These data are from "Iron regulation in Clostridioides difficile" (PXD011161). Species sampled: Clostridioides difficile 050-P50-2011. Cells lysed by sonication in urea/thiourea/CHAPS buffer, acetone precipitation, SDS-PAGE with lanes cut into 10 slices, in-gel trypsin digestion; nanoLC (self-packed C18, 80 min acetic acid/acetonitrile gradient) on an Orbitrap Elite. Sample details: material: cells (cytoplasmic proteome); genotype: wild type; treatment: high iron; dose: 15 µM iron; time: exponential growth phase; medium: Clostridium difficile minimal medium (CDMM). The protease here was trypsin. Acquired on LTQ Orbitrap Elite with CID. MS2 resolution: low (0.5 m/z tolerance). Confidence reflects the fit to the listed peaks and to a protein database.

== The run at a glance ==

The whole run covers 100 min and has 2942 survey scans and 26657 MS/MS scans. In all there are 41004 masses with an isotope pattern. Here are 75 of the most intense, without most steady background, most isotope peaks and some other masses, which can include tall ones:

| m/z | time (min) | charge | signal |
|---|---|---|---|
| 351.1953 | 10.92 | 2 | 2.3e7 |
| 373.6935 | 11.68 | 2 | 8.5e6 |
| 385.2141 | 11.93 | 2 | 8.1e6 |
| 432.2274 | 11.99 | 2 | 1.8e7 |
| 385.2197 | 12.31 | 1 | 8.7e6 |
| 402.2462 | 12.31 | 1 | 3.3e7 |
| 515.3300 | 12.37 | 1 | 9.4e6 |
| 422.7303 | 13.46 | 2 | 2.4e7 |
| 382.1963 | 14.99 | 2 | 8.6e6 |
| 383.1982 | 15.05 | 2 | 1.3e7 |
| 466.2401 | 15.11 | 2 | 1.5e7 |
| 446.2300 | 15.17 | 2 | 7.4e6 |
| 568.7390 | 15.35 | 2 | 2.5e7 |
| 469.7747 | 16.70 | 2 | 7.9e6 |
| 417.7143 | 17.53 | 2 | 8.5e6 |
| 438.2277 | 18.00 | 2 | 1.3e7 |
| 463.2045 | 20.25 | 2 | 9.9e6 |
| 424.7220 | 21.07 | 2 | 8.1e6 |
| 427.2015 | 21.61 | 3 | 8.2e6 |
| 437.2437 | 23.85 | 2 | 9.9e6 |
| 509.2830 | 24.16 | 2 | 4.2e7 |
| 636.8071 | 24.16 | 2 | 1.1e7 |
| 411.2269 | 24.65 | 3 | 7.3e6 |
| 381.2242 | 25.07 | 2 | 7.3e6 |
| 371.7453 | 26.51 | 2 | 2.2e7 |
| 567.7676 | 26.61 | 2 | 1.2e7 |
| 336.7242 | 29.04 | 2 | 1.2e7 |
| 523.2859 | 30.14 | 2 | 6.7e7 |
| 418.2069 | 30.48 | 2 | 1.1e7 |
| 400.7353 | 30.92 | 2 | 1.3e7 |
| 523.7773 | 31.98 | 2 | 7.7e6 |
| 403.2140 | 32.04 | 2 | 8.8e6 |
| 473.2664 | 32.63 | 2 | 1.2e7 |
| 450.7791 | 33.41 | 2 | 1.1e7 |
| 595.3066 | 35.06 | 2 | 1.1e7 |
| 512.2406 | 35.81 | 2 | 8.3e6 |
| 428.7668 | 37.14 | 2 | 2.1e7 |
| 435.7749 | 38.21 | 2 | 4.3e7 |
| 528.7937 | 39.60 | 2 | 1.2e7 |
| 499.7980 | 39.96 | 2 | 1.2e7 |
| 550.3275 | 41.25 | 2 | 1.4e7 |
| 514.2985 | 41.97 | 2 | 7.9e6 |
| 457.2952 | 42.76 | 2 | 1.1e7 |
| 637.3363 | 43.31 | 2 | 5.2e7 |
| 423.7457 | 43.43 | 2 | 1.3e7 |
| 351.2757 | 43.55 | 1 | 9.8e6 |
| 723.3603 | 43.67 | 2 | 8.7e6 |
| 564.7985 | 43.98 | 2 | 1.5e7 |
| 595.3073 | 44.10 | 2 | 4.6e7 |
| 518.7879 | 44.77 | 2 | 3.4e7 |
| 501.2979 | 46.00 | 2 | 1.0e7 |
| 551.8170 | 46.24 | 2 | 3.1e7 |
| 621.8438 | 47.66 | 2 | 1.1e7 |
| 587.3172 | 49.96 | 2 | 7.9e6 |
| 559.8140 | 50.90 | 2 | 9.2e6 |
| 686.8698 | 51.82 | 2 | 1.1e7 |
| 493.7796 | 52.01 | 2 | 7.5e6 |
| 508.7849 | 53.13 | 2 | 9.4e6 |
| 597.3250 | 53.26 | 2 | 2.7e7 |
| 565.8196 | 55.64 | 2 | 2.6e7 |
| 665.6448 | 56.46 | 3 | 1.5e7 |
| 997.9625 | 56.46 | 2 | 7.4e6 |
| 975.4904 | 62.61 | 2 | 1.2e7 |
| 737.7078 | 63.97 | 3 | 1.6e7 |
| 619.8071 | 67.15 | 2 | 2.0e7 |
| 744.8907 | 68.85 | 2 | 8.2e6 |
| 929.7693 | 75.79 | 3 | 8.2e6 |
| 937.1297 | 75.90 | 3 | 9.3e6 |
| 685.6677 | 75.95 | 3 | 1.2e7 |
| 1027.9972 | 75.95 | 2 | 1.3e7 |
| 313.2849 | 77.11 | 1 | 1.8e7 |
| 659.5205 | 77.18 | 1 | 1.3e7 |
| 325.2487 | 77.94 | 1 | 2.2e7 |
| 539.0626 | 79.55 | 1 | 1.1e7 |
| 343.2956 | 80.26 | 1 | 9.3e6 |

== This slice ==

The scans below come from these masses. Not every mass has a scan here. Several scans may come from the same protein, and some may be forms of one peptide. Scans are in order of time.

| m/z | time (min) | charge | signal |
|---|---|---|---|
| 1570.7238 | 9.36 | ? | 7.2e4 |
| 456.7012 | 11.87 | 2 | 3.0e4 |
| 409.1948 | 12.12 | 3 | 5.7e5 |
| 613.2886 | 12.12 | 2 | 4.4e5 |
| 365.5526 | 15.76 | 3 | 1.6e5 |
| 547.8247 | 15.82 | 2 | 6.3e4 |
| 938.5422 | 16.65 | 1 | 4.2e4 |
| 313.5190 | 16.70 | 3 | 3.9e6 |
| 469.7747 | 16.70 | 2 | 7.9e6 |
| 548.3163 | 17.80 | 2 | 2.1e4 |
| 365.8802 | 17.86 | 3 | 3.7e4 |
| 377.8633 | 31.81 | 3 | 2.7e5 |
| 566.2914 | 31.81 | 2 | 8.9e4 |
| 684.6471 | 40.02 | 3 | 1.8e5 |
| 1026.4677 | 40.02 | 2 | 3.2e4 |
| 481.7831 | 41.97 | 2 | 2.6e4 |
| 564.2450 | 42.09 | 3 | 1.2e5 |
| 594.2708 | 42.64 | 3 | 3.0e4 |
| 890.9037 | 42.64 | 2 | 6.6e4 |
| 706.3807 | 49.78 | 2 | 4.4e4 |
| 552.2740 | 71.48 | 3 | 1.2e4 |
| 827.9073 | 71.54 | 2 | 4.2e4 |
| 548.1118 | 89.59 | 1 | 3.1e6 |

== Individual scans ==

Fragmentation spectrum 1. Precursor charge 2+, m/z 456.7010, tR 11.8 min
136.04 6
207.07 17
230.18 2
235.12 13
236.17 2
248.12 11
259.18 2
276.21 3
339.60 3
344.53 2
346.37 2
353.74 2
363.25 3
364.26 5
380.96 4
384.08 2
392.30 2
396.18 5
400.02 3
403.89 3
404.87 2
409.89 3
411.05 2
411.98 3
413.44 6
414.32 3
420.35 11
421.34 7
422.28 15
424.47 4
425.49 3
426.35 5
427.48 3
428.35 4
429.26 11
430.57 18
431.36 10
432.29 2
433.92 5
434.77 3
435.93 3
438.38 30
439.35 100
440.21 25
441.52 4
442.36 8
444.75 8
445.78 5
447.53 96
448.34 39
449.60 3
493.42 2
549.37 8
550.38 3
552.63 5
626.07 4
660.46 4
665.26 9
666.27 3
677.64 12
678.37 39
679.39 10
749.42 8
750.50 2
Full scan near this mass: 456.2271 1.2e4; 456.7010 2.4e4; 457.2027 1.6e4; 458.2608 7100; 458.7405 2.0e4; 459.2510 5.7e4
Fragment ions: y2 = 248.12 | y3 = 363.25 | y4 = 420.35 | y5 = 549.37 | y6 = 678.37 | y7 = 749.42 | b2 = 235.12 | b3 = 364.26 | b4 = 493.42 | b6 = 665.26 | y2-H2O = 230.18 | y6-H2O = 660.46 | a2 = 207.07 | parent-H2O++ = 447.53 | b6 isotope = 666.27 | y6 isotope = 679.39 | y7 isotope = 750.50
Peptide: YAEEGN(+0.98)TK
ID confidence: firm, 99%

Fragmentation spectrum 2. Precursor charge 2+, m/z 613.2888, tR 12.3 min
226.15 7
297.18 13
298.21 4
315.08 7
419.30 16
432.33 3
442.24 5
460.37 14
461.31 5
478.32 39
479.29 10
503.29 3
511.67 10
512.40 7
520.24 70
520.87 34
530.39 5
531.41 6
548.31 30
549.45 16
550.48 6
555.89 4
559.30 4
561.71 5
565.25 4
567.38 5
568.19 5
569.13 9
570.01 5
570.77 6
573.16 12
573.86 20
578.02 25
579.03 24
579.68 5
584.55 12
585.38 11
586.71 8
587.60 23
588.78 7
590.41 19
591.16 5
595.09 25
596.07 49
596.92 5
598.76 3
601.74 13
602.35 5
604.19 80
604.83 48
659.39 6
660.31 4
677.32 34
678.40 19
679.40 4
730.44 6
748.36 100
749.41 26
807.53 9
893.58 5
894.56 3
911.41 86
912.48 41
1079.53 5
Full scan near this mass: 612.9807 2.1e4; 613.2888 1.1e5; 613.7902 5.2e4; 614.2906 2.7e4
Fragment ions: y4 = 419.30 | y5 = 548.31 | y6 = 677.32 | y7 = 748.36 | y8 = 911.41 | y9++ = 520.24 | y10++ = 578.02 | b3 = 315.08 | b4 = 478.32 | b6 = 678.40 | b7 = 807.53 | b10 = 1079.53 | y5-H2O = 530.39 | y6-H2O = 659.39 | y7-H2O = 730.44 | y8-H2O = 893.58 | b3-H2O = 297.18 | b4-H2O = 460.37 | parent-H2O++ = 604.19 | b4 isotope = 479.29 | b6 isotope = 679.40 | y7 isotope = 749.41 | y8-H2O isotope = 894.56 | y8 isotope = 912.48
Peptide: ADKYAEEGNTK
ID confidence: firm, 99%

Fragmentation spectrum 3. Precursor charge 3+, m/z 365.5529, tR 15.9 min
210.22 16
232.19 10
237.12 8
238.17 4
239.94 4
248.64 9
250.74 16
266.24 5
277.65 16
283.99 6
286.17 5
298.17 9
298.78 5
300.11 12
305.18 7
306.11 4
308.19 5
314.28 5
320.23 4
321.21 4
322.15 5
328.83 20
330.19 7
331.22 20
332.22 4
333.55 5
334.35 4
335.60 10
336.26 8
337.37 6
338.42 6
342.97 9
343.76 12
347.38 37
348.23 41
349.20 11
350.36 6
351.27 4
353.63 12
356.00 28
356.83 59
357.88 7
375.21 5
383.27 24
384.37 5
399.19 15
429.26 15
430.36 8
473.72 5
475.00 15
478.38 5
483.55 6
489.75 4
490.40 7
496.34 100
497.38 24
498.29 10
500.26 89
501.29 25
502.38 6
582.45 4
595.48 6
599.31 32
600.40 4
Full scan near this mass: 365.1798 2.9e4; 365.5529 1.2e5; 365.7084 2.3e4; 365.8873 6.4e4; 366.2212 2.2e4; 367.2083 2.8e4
Fragment ions: y3 = 383.27 | y4 = 496.34 | y4++ = 248.64 | y5 = 595.48 | b4 = 429.26 | b5 = 500.26 | b5++ = 250.74 | b6 = 599.31 | b6++ = 300.11 | b7++ = 356.83 | b9++ = 475.00 | y4-H2O = 478.38 | y5++ or b3-NH3 = 298.17 | y3 isotope = 384.37 | y4 isotope = 497.38 | b5 isotope = 501.29 | b6 isotope = 600.40
Peptide: RTGNAVLVHK
ID confidence: firm, 99%

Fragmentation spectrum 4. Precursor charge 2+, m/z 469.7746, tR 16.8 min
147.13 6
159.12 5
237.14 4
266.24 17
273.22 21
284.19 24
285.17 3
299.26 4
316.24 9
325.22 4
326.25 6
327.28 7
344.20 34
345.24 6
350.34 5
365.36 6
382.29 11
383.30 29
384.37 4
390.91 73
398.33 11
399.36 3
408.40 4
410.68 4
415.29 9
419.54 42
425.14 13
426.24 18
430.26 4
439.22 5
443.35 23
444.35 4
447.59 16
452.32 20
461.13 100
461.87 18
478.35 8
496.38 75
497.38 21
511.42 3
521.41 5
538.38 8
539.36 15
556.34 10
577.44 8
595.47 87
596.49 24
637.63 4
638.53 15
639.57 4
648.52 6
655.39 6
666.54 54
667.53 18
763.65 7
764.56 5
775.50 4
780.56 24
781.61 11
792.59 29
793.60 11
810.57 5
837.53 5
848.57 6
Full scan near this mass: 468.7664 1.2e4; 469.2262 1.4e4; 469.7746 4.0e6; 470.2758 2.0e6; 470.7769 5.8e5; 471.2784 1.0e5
Compared with scan 3, the neutral mass is about 156.10 Da lighter. The peaks in common include scan 3's y3, y4 and y5. Shifted by that mass: that scan's b4 to 273.22 (b3 here), b5 to 344.20 (b4 here), b6 to 443.35 (b5 here).
Fragment ions: y1 = 147.13 | y2 = 284.19 | y3 = 383.30 | y4 = 496.38 | y5 = 595.47 | y6 = 666.54 | y7 = 780.56 | y7++ = 390.91 | y8 = 837.53 | y8++ = 419.54 | b2 = 159.12 | b3 = 273.22 | b4 = 344.20 | b5 = 443.35 | b6 = 556.34 | b7 = 655.39 | b8 = 792.59 | y2-H2O = 266.24 | y3-H2O = 365.36 | y4-H2O = 478.35 | y5-H2O = 577.44 | y6-H2O = 648.52 | b4-H2O = 326.25 | b4-NH3 = 327.28 | b5-NH3 = 426.24 | b6-H2O = 538.38 | b6-NH3 = 539.36 | b8-NH3 = 775.50 | a4 = 316.24 | a5 = 415.29 | parent-H2O++ = 461.13 | y3 isotope = 384.37 | b5 isotope = 444.35 | y4 isotope = 497.38 | y5 isotope = 596.49 | y6 isotope = 667.53 | y7 isotope = 781.61 | b8 isotope = 793.60
Peptide: TGNAVLVHK
ID confidence: firm, 99%

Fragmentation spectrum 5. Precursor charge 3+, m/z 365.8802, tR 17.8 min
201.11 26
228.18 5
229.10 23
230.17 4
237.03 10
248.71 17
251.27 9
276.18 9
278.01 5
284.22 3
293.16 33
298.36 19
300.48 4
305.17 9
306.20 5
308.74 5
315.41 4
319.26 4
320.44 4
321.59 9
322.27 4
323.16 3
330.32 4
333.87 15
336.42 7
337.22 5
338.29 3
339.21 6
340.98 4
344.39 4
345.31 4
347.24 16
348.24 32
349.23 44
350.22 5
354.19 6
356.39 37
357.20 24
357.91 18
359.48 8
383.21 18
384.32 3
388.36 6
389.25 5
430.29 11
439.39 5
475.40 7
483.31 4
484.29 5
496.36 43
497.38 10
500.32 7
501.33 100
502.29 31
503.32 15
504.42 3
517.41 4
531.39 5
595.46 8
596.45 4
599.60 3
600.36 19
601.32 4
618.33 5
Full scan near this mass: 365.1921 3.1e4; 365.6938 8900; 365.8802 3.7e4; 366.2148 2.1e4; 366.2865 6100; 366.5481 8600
Compared with scan 3, this peptide measures about 0.98 Da heavier. Recurring here: that scan's y3, y4, y4++ and y5.
Fragment ions: y2 = 284.22 | y3 = 383.21 | y4 = 496.36 | y4++ = 248.71 | y5 = 595.46 | y5++ = 298.36 | y6++ = 333.87 | b4 = 430.29 | b5 = 501.33 | b5++ = 251.27 | b6 = 600.36 | b7-H2O++ = 348.24 | y3 isotope = 384.32 | y4 isotope = 497.38 | b5 isotope = 502.29 | y5 isotope = 596.45 | b6 isotope = 601.32
Peptide: RTGN(+0.98)AVLVHK
ID confidence: good, 95%

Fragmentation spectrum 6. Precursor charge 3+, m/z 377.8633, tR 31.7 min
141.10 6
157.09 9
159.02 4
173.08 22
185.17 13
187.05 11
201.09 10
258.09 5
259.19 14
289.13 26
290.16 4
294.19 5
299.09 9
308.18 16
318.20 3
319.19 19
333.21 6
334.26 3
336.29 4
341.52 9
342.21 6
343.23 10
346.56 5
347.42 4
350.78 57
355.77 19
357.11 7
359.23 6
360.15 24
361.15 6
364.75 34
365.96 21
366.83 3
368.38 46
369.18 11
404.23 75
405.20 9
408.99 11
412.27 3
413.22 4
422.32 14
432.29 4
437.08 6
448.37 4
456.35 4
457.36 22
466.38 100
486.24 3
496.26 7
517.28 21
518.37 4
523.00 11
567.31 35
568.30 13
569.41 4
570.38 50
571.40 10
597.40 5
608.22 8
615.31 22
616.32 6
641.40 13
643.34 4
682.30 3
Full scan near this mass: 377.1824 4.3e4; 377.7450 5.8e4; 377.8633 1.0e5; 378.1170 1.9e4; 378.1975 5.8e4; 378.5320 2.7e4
Fragment ions: y2 = 289.13 | y3 = 404.23 | y4 = 517.28 | y4++ = 259.19 | y7++ = 466.38 | y8++ = 523.00 | b2 = 201.09 | b3 = 357.11 | b4 = 486.24 | b5 = 615.31 | b5++ = 308.18 | b6++ = 364.75 | b7++ = 422.32 | y1-H2O = 157.09 | b6-H2O++ = 355.77 | a2 = 173.08 | y3 isotope = 405.20 | y4 isotope = 518.37 | b5 isotope = 616.32
Peptide: SLREELDNR
ID confidence: firm, 99%

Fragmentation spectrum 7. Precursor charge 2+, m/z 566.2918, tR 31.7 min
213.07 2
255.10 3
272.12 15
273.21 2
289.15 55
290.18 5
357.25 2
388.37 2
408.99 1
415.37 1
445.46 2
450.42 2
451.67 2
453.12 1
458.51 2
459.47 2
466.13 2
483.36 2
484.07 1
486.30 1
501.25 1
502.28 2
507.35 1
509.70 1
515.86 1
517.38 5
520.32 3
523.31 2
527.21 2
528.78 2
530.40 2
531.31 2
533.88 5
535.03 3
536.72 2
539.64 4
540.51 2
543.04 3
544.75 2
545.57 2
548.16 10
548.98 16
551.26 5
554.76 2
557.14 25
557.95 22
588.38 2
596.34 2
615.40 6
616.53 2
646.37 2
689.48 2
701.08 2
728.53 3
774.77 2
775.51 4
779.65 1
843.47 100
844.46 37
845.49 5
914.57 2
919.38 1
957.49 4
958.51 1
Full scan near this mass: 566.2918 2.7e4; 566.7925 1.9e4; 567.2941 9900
The same neutral mass as scan 6, in a different charge state and at about the same time. The peaks in common include scan 6's b5, y2 and y4.
Fragment ions: y2 = 289.15 | y4 = 517.38 | y5 = 646.37 | y6 = 775.51 | y6++ = 388.37 | b5 = 615.40 | b6 = 728.53 | b7 = 843.47 | b8 = 957.49 | y2-NH3 = 272.12 | parent-H2O++ = 557.14 | b5 isotope = 616.53 | b7 isotope = 844.46 | b8 isotope = 958.51
Peptide: SLREELDNR
ID confidence: firm, 99%

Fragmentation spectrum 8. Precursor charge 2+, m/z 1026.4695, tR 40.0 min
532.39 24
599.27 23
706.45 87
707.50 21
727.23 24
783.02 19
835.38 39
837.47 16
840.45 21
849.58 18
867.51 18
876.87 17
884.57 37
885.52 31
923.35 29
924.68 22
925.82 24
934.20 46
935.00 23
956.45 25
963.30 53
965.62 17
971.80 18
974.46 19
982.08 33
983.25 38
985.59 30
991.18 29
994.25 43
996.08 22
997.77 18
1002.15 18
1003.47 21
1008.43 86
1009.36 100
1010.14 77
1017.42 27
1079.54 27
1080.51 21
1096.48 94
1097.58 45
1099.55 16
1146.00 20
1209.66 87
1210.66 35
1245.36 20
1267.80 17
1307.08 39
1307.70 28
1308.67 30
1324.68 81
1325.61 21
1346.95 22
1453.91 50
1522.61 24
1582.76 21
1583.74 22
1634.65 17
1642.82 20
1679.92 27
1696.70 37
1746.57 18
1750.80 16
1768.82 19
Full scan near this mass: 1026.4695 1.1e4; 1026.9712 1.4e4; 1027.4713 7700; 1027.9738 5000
Fragment ions: y4 = 532.39 | y6 = 706.45 | y7 = 835.38 | y9 = 1096.48 | y10 = 1209.66 | y11 = 1324.68 | y12 = 1453.91 | y13 = 1582.76 | y14 = 1696.70 | y15++ = 884.57 | y16++ = 934.20 | y17++ = 991.18 | b6 = 599.27 | b9 = 956.45 | b15 = 1634.65 | y9-NH3 = 1079.54 | y11-NH3 = 1307.70 | y15-NH3 = 1750.80 | parent-H2O++ = 1017.42 | y6 isotope = 707.50 | y9-NH3 isotope = 1080.51 | y9 isotope = 1097.58 | y10 isotope = 1210.66 | y11 isotope = 1325.61 | y13 isotope = 1583.74
Peptide: ANVANEEDINFESSNKDR
ID confidence: firm, 99%

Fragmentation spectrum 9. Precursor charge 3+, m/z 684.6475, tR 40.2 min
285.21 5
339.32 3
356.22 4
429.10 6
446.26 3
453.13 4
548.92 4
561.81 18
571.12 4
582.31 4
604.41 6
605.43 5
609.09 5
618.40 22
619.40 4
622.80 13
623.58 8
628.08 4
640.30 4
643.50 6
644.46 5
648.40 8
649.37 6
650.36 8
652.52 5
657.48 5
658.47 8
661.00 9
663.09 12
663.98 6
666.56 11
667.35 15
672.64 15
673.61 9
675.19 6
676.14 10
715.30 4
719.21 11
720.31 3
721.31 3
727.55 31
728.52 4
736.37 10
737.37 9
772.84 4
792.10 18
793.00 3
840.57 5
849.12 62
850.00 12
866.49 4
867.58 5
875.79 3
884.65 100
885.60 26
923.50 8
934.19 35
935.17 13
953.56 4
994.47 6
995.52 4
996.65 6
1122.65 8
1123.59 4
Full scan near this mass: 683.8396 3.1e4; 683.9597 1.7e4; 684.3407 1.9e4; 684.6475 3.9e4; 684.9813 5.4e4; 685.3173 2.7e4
Fragment ions: y9++ = 548.92 | y11++ = 663.09 | y12++ = 727.55 | y13++ = 792.10 | y14++ = 849.12 | y15++ = 884.65 | y16++ = 934.19 | y17+++ = 661.00 | b3 = 285.21 | b4 = 356.22 | b6-NH3 = 582.31
Peptide: ANVANEEDINFESSNKDR
ID confidence: firm, 99%

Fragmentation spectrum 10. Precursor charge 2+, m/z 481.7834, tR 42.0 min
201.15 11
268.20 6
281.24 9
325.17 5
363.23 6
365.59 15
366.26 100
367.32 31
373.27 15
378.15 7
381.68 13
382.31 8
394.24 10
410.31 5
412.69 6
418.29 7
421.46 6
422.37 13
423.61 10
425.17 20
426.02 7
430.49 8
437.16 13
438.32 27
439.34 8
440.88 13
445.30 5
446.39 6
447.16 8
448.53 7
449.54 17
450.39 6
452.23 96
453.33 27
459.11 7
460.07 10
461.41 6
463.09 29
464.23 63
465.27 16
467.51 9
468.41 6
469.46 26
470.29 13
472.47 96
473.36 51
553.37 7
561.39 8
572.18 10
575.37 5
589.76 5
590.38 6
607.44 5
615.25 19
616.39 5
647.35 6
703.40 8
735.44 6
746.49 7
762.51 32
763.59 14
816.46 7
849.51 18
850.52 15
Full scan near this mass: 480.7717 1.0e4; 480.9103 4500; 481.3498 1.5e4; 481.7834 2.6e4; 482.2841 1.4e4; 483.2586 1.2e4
Fragment ions: y3 = 373.27 | y5 = 615.25 | y6 = 762.51 | y6++ = 381.68 | y7 = 849.51 | y7++ = 425.17 | b2 = 201.15 | b5 = 590.38 | b6 = 703.40 | b7 = 816.46 | b4-H2O = 459.11 | b5-H2O = 572.18 | parent-H2O++ = 472.47 | y5 isotope = 616.39 | y6 isotope = 763.59
Peptide: LSM(+15.99)EIIIK
ID confidence: good, 85%

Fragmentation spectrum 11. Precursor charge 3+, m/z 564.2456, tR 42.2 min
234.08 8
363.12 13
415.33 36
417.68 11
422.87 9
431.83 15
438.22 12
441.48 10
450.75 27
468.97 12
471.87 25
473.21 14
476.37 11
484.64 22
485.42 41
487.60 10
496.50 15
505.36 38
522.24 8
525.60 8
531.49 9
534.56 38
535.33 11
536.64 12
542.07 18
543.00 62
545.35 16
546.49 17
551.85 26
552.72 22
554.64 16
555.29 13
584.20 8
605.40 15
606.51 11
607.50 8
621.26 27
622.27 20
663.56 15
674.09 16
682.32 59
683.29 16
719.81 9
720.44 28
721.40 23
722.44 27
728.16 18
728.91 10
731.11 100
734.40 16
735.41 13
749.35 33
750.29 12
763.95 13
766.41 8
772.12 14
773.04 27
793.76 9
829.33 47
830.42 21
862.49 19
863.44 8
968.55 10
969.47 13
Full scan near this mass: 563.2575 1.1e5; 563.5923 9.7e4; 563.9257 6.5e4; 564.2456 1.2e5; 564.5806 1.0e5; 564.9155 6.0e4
Fragment ions: y3 = 438.22 | y5 = 682.32 | y6 = 829.33 | y6++ = 415.33 | y7++ = 471.87 | y8++ = 545.35 | y10++ = 674.09 | y11++ = 731.11 | b4 = 473.21 | b6 = 749.35 | b7 = 862.49 | b7++ = 431.83 | b8++ = 505.36 | b12++ = 773.04 | b5-H2O = 584.20 | y5 isotope = 683.29 | b6 isotope = 750.29 | y6 isotope = 830.42 | b7 isotope = 863.44
Peptide: DDNKEFLM(+15.99)DEYQK
ID confidence: firm, 99%

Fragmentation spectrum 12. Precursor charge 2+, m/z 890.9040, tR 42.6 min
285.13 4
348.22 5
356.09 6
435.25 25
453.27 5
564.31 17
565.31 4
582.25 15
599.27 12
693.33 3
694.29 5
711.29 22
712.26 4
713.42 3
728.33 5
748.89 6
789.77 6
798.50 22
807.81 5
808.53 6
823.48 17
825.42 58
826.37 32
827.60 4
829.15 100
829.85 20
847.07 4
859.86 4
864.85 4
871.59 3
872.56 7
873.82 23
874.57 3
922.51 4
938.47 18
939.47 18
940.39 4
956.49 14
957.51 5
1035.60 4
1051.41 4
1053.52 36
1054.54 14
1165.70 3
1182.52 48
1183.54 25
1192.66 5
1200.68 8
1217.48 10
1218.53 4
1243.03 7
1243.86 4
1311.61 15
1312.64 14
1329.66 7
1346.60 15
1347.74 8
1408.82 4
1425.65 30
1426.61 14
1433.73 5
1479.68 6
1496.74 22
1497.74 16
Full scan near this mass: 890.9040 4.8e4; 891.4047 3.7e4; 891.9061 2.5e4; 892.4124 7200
Relative to scan 9, the neutral mass is about 271.13 Da lighter. The peaks in common include that scan's b3 and b4. Shifted by that mass, divided by the ion's charge: scan 9's y15++ to 748.89 (y13++ here), y16++ to 798.50 (y14++ here).
Fragment ions: y3 = 348.22 | y4 = 435.25 | y5 = 564.31 | y7 = 825.42 | y8 = 938.47 | y9 = 1053.52 | y10 = 1182.52 | y11 = 1311.61 | y12 = 1425.65 | y13 = 1496.74 | y13++ = 748.89 | y14++ = 798.50 | b3 = 285.13 | b4 = 356.09 | b6 = 599.27 | b7 = 728.33 | b9 = 956.49 | b11 = 1217.48 | b12 = 1346.60 | b13 = 1433.73 | y6-H2O = 693.33 | y6-NH3 = 694.29 | y9-H2O = 1035.60 | y13-NH3 = 1479.68 | b5-NH3 = 453.27 | b6-NH3 = 582.25 | b9-NH3 = 939.47 | b11-NH3 = 1200.68 | b12-NH3 = 1329.66 | b7-NH3 or y6 = 711.29 | y5 isotope = 565.31 | y7 isotope = 826.37 | b9-NH3 isotope = 940.39 | b9 isotope = 957.51 | y9 isotope = 1054.54 | y10 isotope = 1183.54 | b11 isotope = 1218.53 | y11 isotope = 1312.64 | b12 isotope = 1347.74 | y12 isotope = 1426.61 | y13 isotope = 1497.74
Peptide: ANVANEEDINFESSNK
ID confidence: firm, 99%

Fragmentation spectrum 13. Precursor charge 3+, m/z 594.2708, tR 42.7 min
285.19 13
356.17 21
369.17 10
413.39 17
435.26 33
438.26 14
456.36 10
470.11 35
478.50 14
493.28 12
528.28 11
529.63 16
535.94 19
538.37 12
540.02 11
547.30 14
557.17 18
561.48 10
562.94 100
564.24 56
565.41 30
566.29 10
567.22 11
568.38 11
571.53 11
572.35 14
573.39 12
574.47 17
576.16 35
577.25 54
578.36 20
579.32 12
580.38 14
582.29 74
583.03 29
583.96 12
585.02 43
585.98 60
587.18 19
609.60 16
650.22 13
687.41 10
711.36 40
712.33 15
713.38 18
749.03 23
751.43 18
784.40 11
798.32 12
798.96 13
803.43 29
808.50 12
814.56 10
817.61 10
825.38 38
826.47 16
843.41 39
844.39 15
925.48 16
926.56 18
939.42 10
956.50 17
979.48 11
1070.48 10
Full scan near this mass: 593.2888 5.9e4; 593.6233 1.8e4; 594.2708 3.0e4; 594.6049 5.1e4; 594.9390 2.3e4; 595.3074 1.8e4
Same neutral mass as scan 12, at another charge and at about the same time. The peaks in common include scan 12's b3, b4, b9, y4, y5, y7, y13++ and y14++.
Fragment ions: y4 = 435.26 | y5 = 564.24 | y6 = 711.36 | y7 = 825.38 | y12++ = 713.38 | y13++ = 749.03 | y14++ = 798.32 | b3 = 285.19 | b4 = 356.17 | b8 = 843.41 | b9 = 956.50 | b10 = 1070.48 | b10++ = 535.94 | b6-NH3 = 582.29 | y7++ or b8-H2O++ = 413.39 | y8++ or b5 = 470.11 | y6 isotope = 712.33 | y7 isotope = 826.47 | b8 isotope = 844.39
Peptide: ANVANEEDINFESSNK
ID confidence: firm, 99%

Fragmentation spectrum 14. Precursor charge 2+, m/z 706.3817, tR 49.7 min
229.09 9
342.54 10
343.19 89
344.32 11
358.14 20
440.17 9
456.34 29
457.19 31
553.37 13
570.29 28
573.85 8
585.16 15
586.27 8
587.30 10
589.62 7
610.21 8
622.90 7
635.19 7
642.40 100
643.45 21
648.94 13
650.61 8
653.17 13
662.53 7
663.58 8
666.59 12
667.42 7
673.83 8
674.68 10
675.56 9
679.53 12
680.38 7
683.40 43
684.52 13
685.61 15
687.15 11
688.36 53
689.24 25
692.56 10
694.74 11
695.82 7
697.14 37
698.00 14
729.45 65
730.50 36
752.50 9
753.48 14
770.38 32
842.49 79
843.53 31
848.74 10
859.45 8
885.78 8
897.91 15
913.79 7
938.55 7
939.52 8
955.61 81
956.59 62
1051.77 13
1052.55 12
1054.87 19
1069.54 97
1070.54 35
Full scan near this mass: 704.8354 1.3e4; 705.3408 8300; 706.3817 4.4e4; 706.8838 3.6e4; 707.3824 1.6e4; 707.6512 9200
Fragment ions: y3 = 343.19 | y4 = 456.34 | y6 = 642.40 | y7 = 729.45 | y8 = 842.49 | y9 = 955.61 | b2 = 229.09 | b3 = 358.14 | b4 = 457.19 | b5 = 570.29 | b6 = 683.40 | b7 = 770.38 | b10 = 1069.54 | b4-NH3 = 440.17 | b5-NH3 = 553.37 | b7-H2O = 752.50 | b7-NH3 = 753.48 | b9-NH3 = 939.52 | parent-H2O++ = 697.14 | y6 isotope = 643.45 | b6 isotope = 684.52 | y7 isotope = 730.50 | y8 isotope = 843.53 | y9 isotope = 956.59 | b10 isotope = 1070.54
Peptide: NNEVILSGEIPAR
ID confidence: firm, 99%

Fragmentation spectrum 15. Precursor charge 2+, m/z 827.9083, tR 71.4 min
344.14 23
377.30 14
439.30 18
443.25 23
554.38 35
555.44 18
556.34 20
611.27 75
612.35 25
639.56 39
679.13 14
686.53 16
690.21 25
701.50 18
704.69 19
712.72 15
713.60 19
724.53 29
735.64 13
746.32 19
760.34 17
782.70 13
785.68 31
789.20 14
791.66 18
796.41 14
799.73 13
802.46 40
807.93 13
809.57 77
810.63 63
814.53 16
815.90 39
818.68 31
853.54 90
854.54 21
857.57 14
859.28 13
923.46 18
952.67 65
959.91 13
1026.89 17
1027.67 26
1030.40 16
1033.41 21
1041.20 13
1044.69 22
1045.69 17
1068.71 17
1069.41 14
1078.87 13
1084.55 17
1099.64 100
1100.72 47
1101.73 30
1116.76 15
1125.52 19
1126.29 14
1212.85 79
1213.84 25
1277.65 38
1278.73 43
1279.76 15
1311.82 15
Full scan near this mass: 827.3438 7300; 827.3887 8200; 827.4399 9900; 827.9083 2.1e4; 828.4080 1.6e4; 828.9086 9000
Fragment ions: y3 = 439.30 | y4 = 554.38 | y5 = 611.27 | y6 = 724.53 | y7 = 853.54 | y8 = 952.67 | y9 = 1099.64 | y10 = 1212.85 | y11 = 1311.82 | b3 = 344.14 | b4 = 443.25 | b5 = 556.34 | b7 = 802.46 | b9 = 1044.69 | b6-NH3 = 686.53 | b9-NH3 = 1027.67 | parent-H2O++ = 818.68 | y5 isotope = 612.35 | y7 isotope = 854.54 | b9 isotope = 1045.69 | y9 isotope = 1100.72 | y10 isotope = 1213.84
Peptide: NNDVIFVELGDTYR
ID confidence: firm, 99%

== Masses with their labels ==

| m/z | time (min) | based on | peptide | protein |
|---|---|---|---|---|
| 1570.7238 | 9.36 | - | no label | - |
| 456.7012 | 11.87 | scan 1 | YAEEGN(+0.98)TK | agaC |
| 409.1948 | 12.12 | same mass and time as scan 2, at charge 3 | ADKYAEEGNTK | agaC |
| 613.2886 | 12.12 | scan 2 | ADKYAEEGNTK | agaC |
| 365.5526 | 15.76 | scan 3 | RTGNAVLVHK | agaC |
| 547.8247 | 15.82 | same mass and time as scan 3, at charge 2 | RTGNAVLVHK | agaC |
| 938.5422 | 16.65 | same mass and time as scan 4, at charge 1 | TGNAVLVHK | agaC |
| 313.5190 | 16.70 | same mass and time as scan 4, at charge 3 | TGNAVLVHK | agaC |
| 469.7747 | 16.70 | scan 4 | TGNAVLVHK | agaC |
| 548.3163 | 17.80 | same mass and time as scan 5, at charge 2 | RTGN(+0.98)AVLVHK | agaC |
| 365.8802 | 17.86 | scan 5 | RTGN(+0.98)AVLVHK | agaC |
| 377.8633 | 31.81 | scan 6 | SLREELDNR | CD00300 protein (W0UT76) |
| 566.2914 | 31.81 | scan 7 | SLREELDNR | CD00300 protein (W0UT76) |
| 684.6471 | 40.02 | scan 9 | ANVANEEDINFESSNKDR | CD00300 protein (W0UT76) |
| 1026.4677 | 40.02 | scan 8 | ANVANEEDINFESSNKDR | CD00300 protein (W0UT76) |
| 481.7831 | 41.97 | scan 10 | LSM(+15.99)EIIIK | tet(M) |
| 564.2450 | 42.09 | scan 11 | DDNKEFLM(+15.99)DEYQK | CD00300 protein (W0UT76) |
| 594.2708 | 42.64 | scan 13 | ANVANEEDINFESSNK | CD00300 protein (W0UT76) |
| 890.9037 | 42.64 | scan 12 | ANVANEEDINFESSNK | CD00300 protein (W0UT76) |
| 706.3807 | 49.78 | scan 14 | NNEVILSGEIPAR | tet(M) |
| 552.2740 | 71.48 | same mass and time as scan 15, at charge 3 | NNDVIFVELGDTYR | CD00300 protein (W0UT76) |
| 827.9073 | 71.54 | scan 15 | NNDVIFVELGDTYR | CD00300 protein (W0UT76) |
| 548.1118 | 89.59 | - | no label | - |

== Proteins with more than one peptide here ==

- Scans 1, 2, 3, 4 and 5: 4 peptides of PTS system mannose/fructose/sorbose transporter subunit IIC (agaC, A0AAX3H3R3). These scans cover residues 115-135 of its 251 residues.
- Scans 6, 7, 8, 9, 11, 12, 13 and 15: 5 peptides of CD00300 protein (CD00300, W0UT76). These scans cover residues 52-60, 89-106, 224-237 and 352-364 of its 725 residues.
- Scans 10 and 14: 2 peptides of TetM (tet(M), Q84F45). These scans cover residues 148-155 and 572-584 of its 639 residues.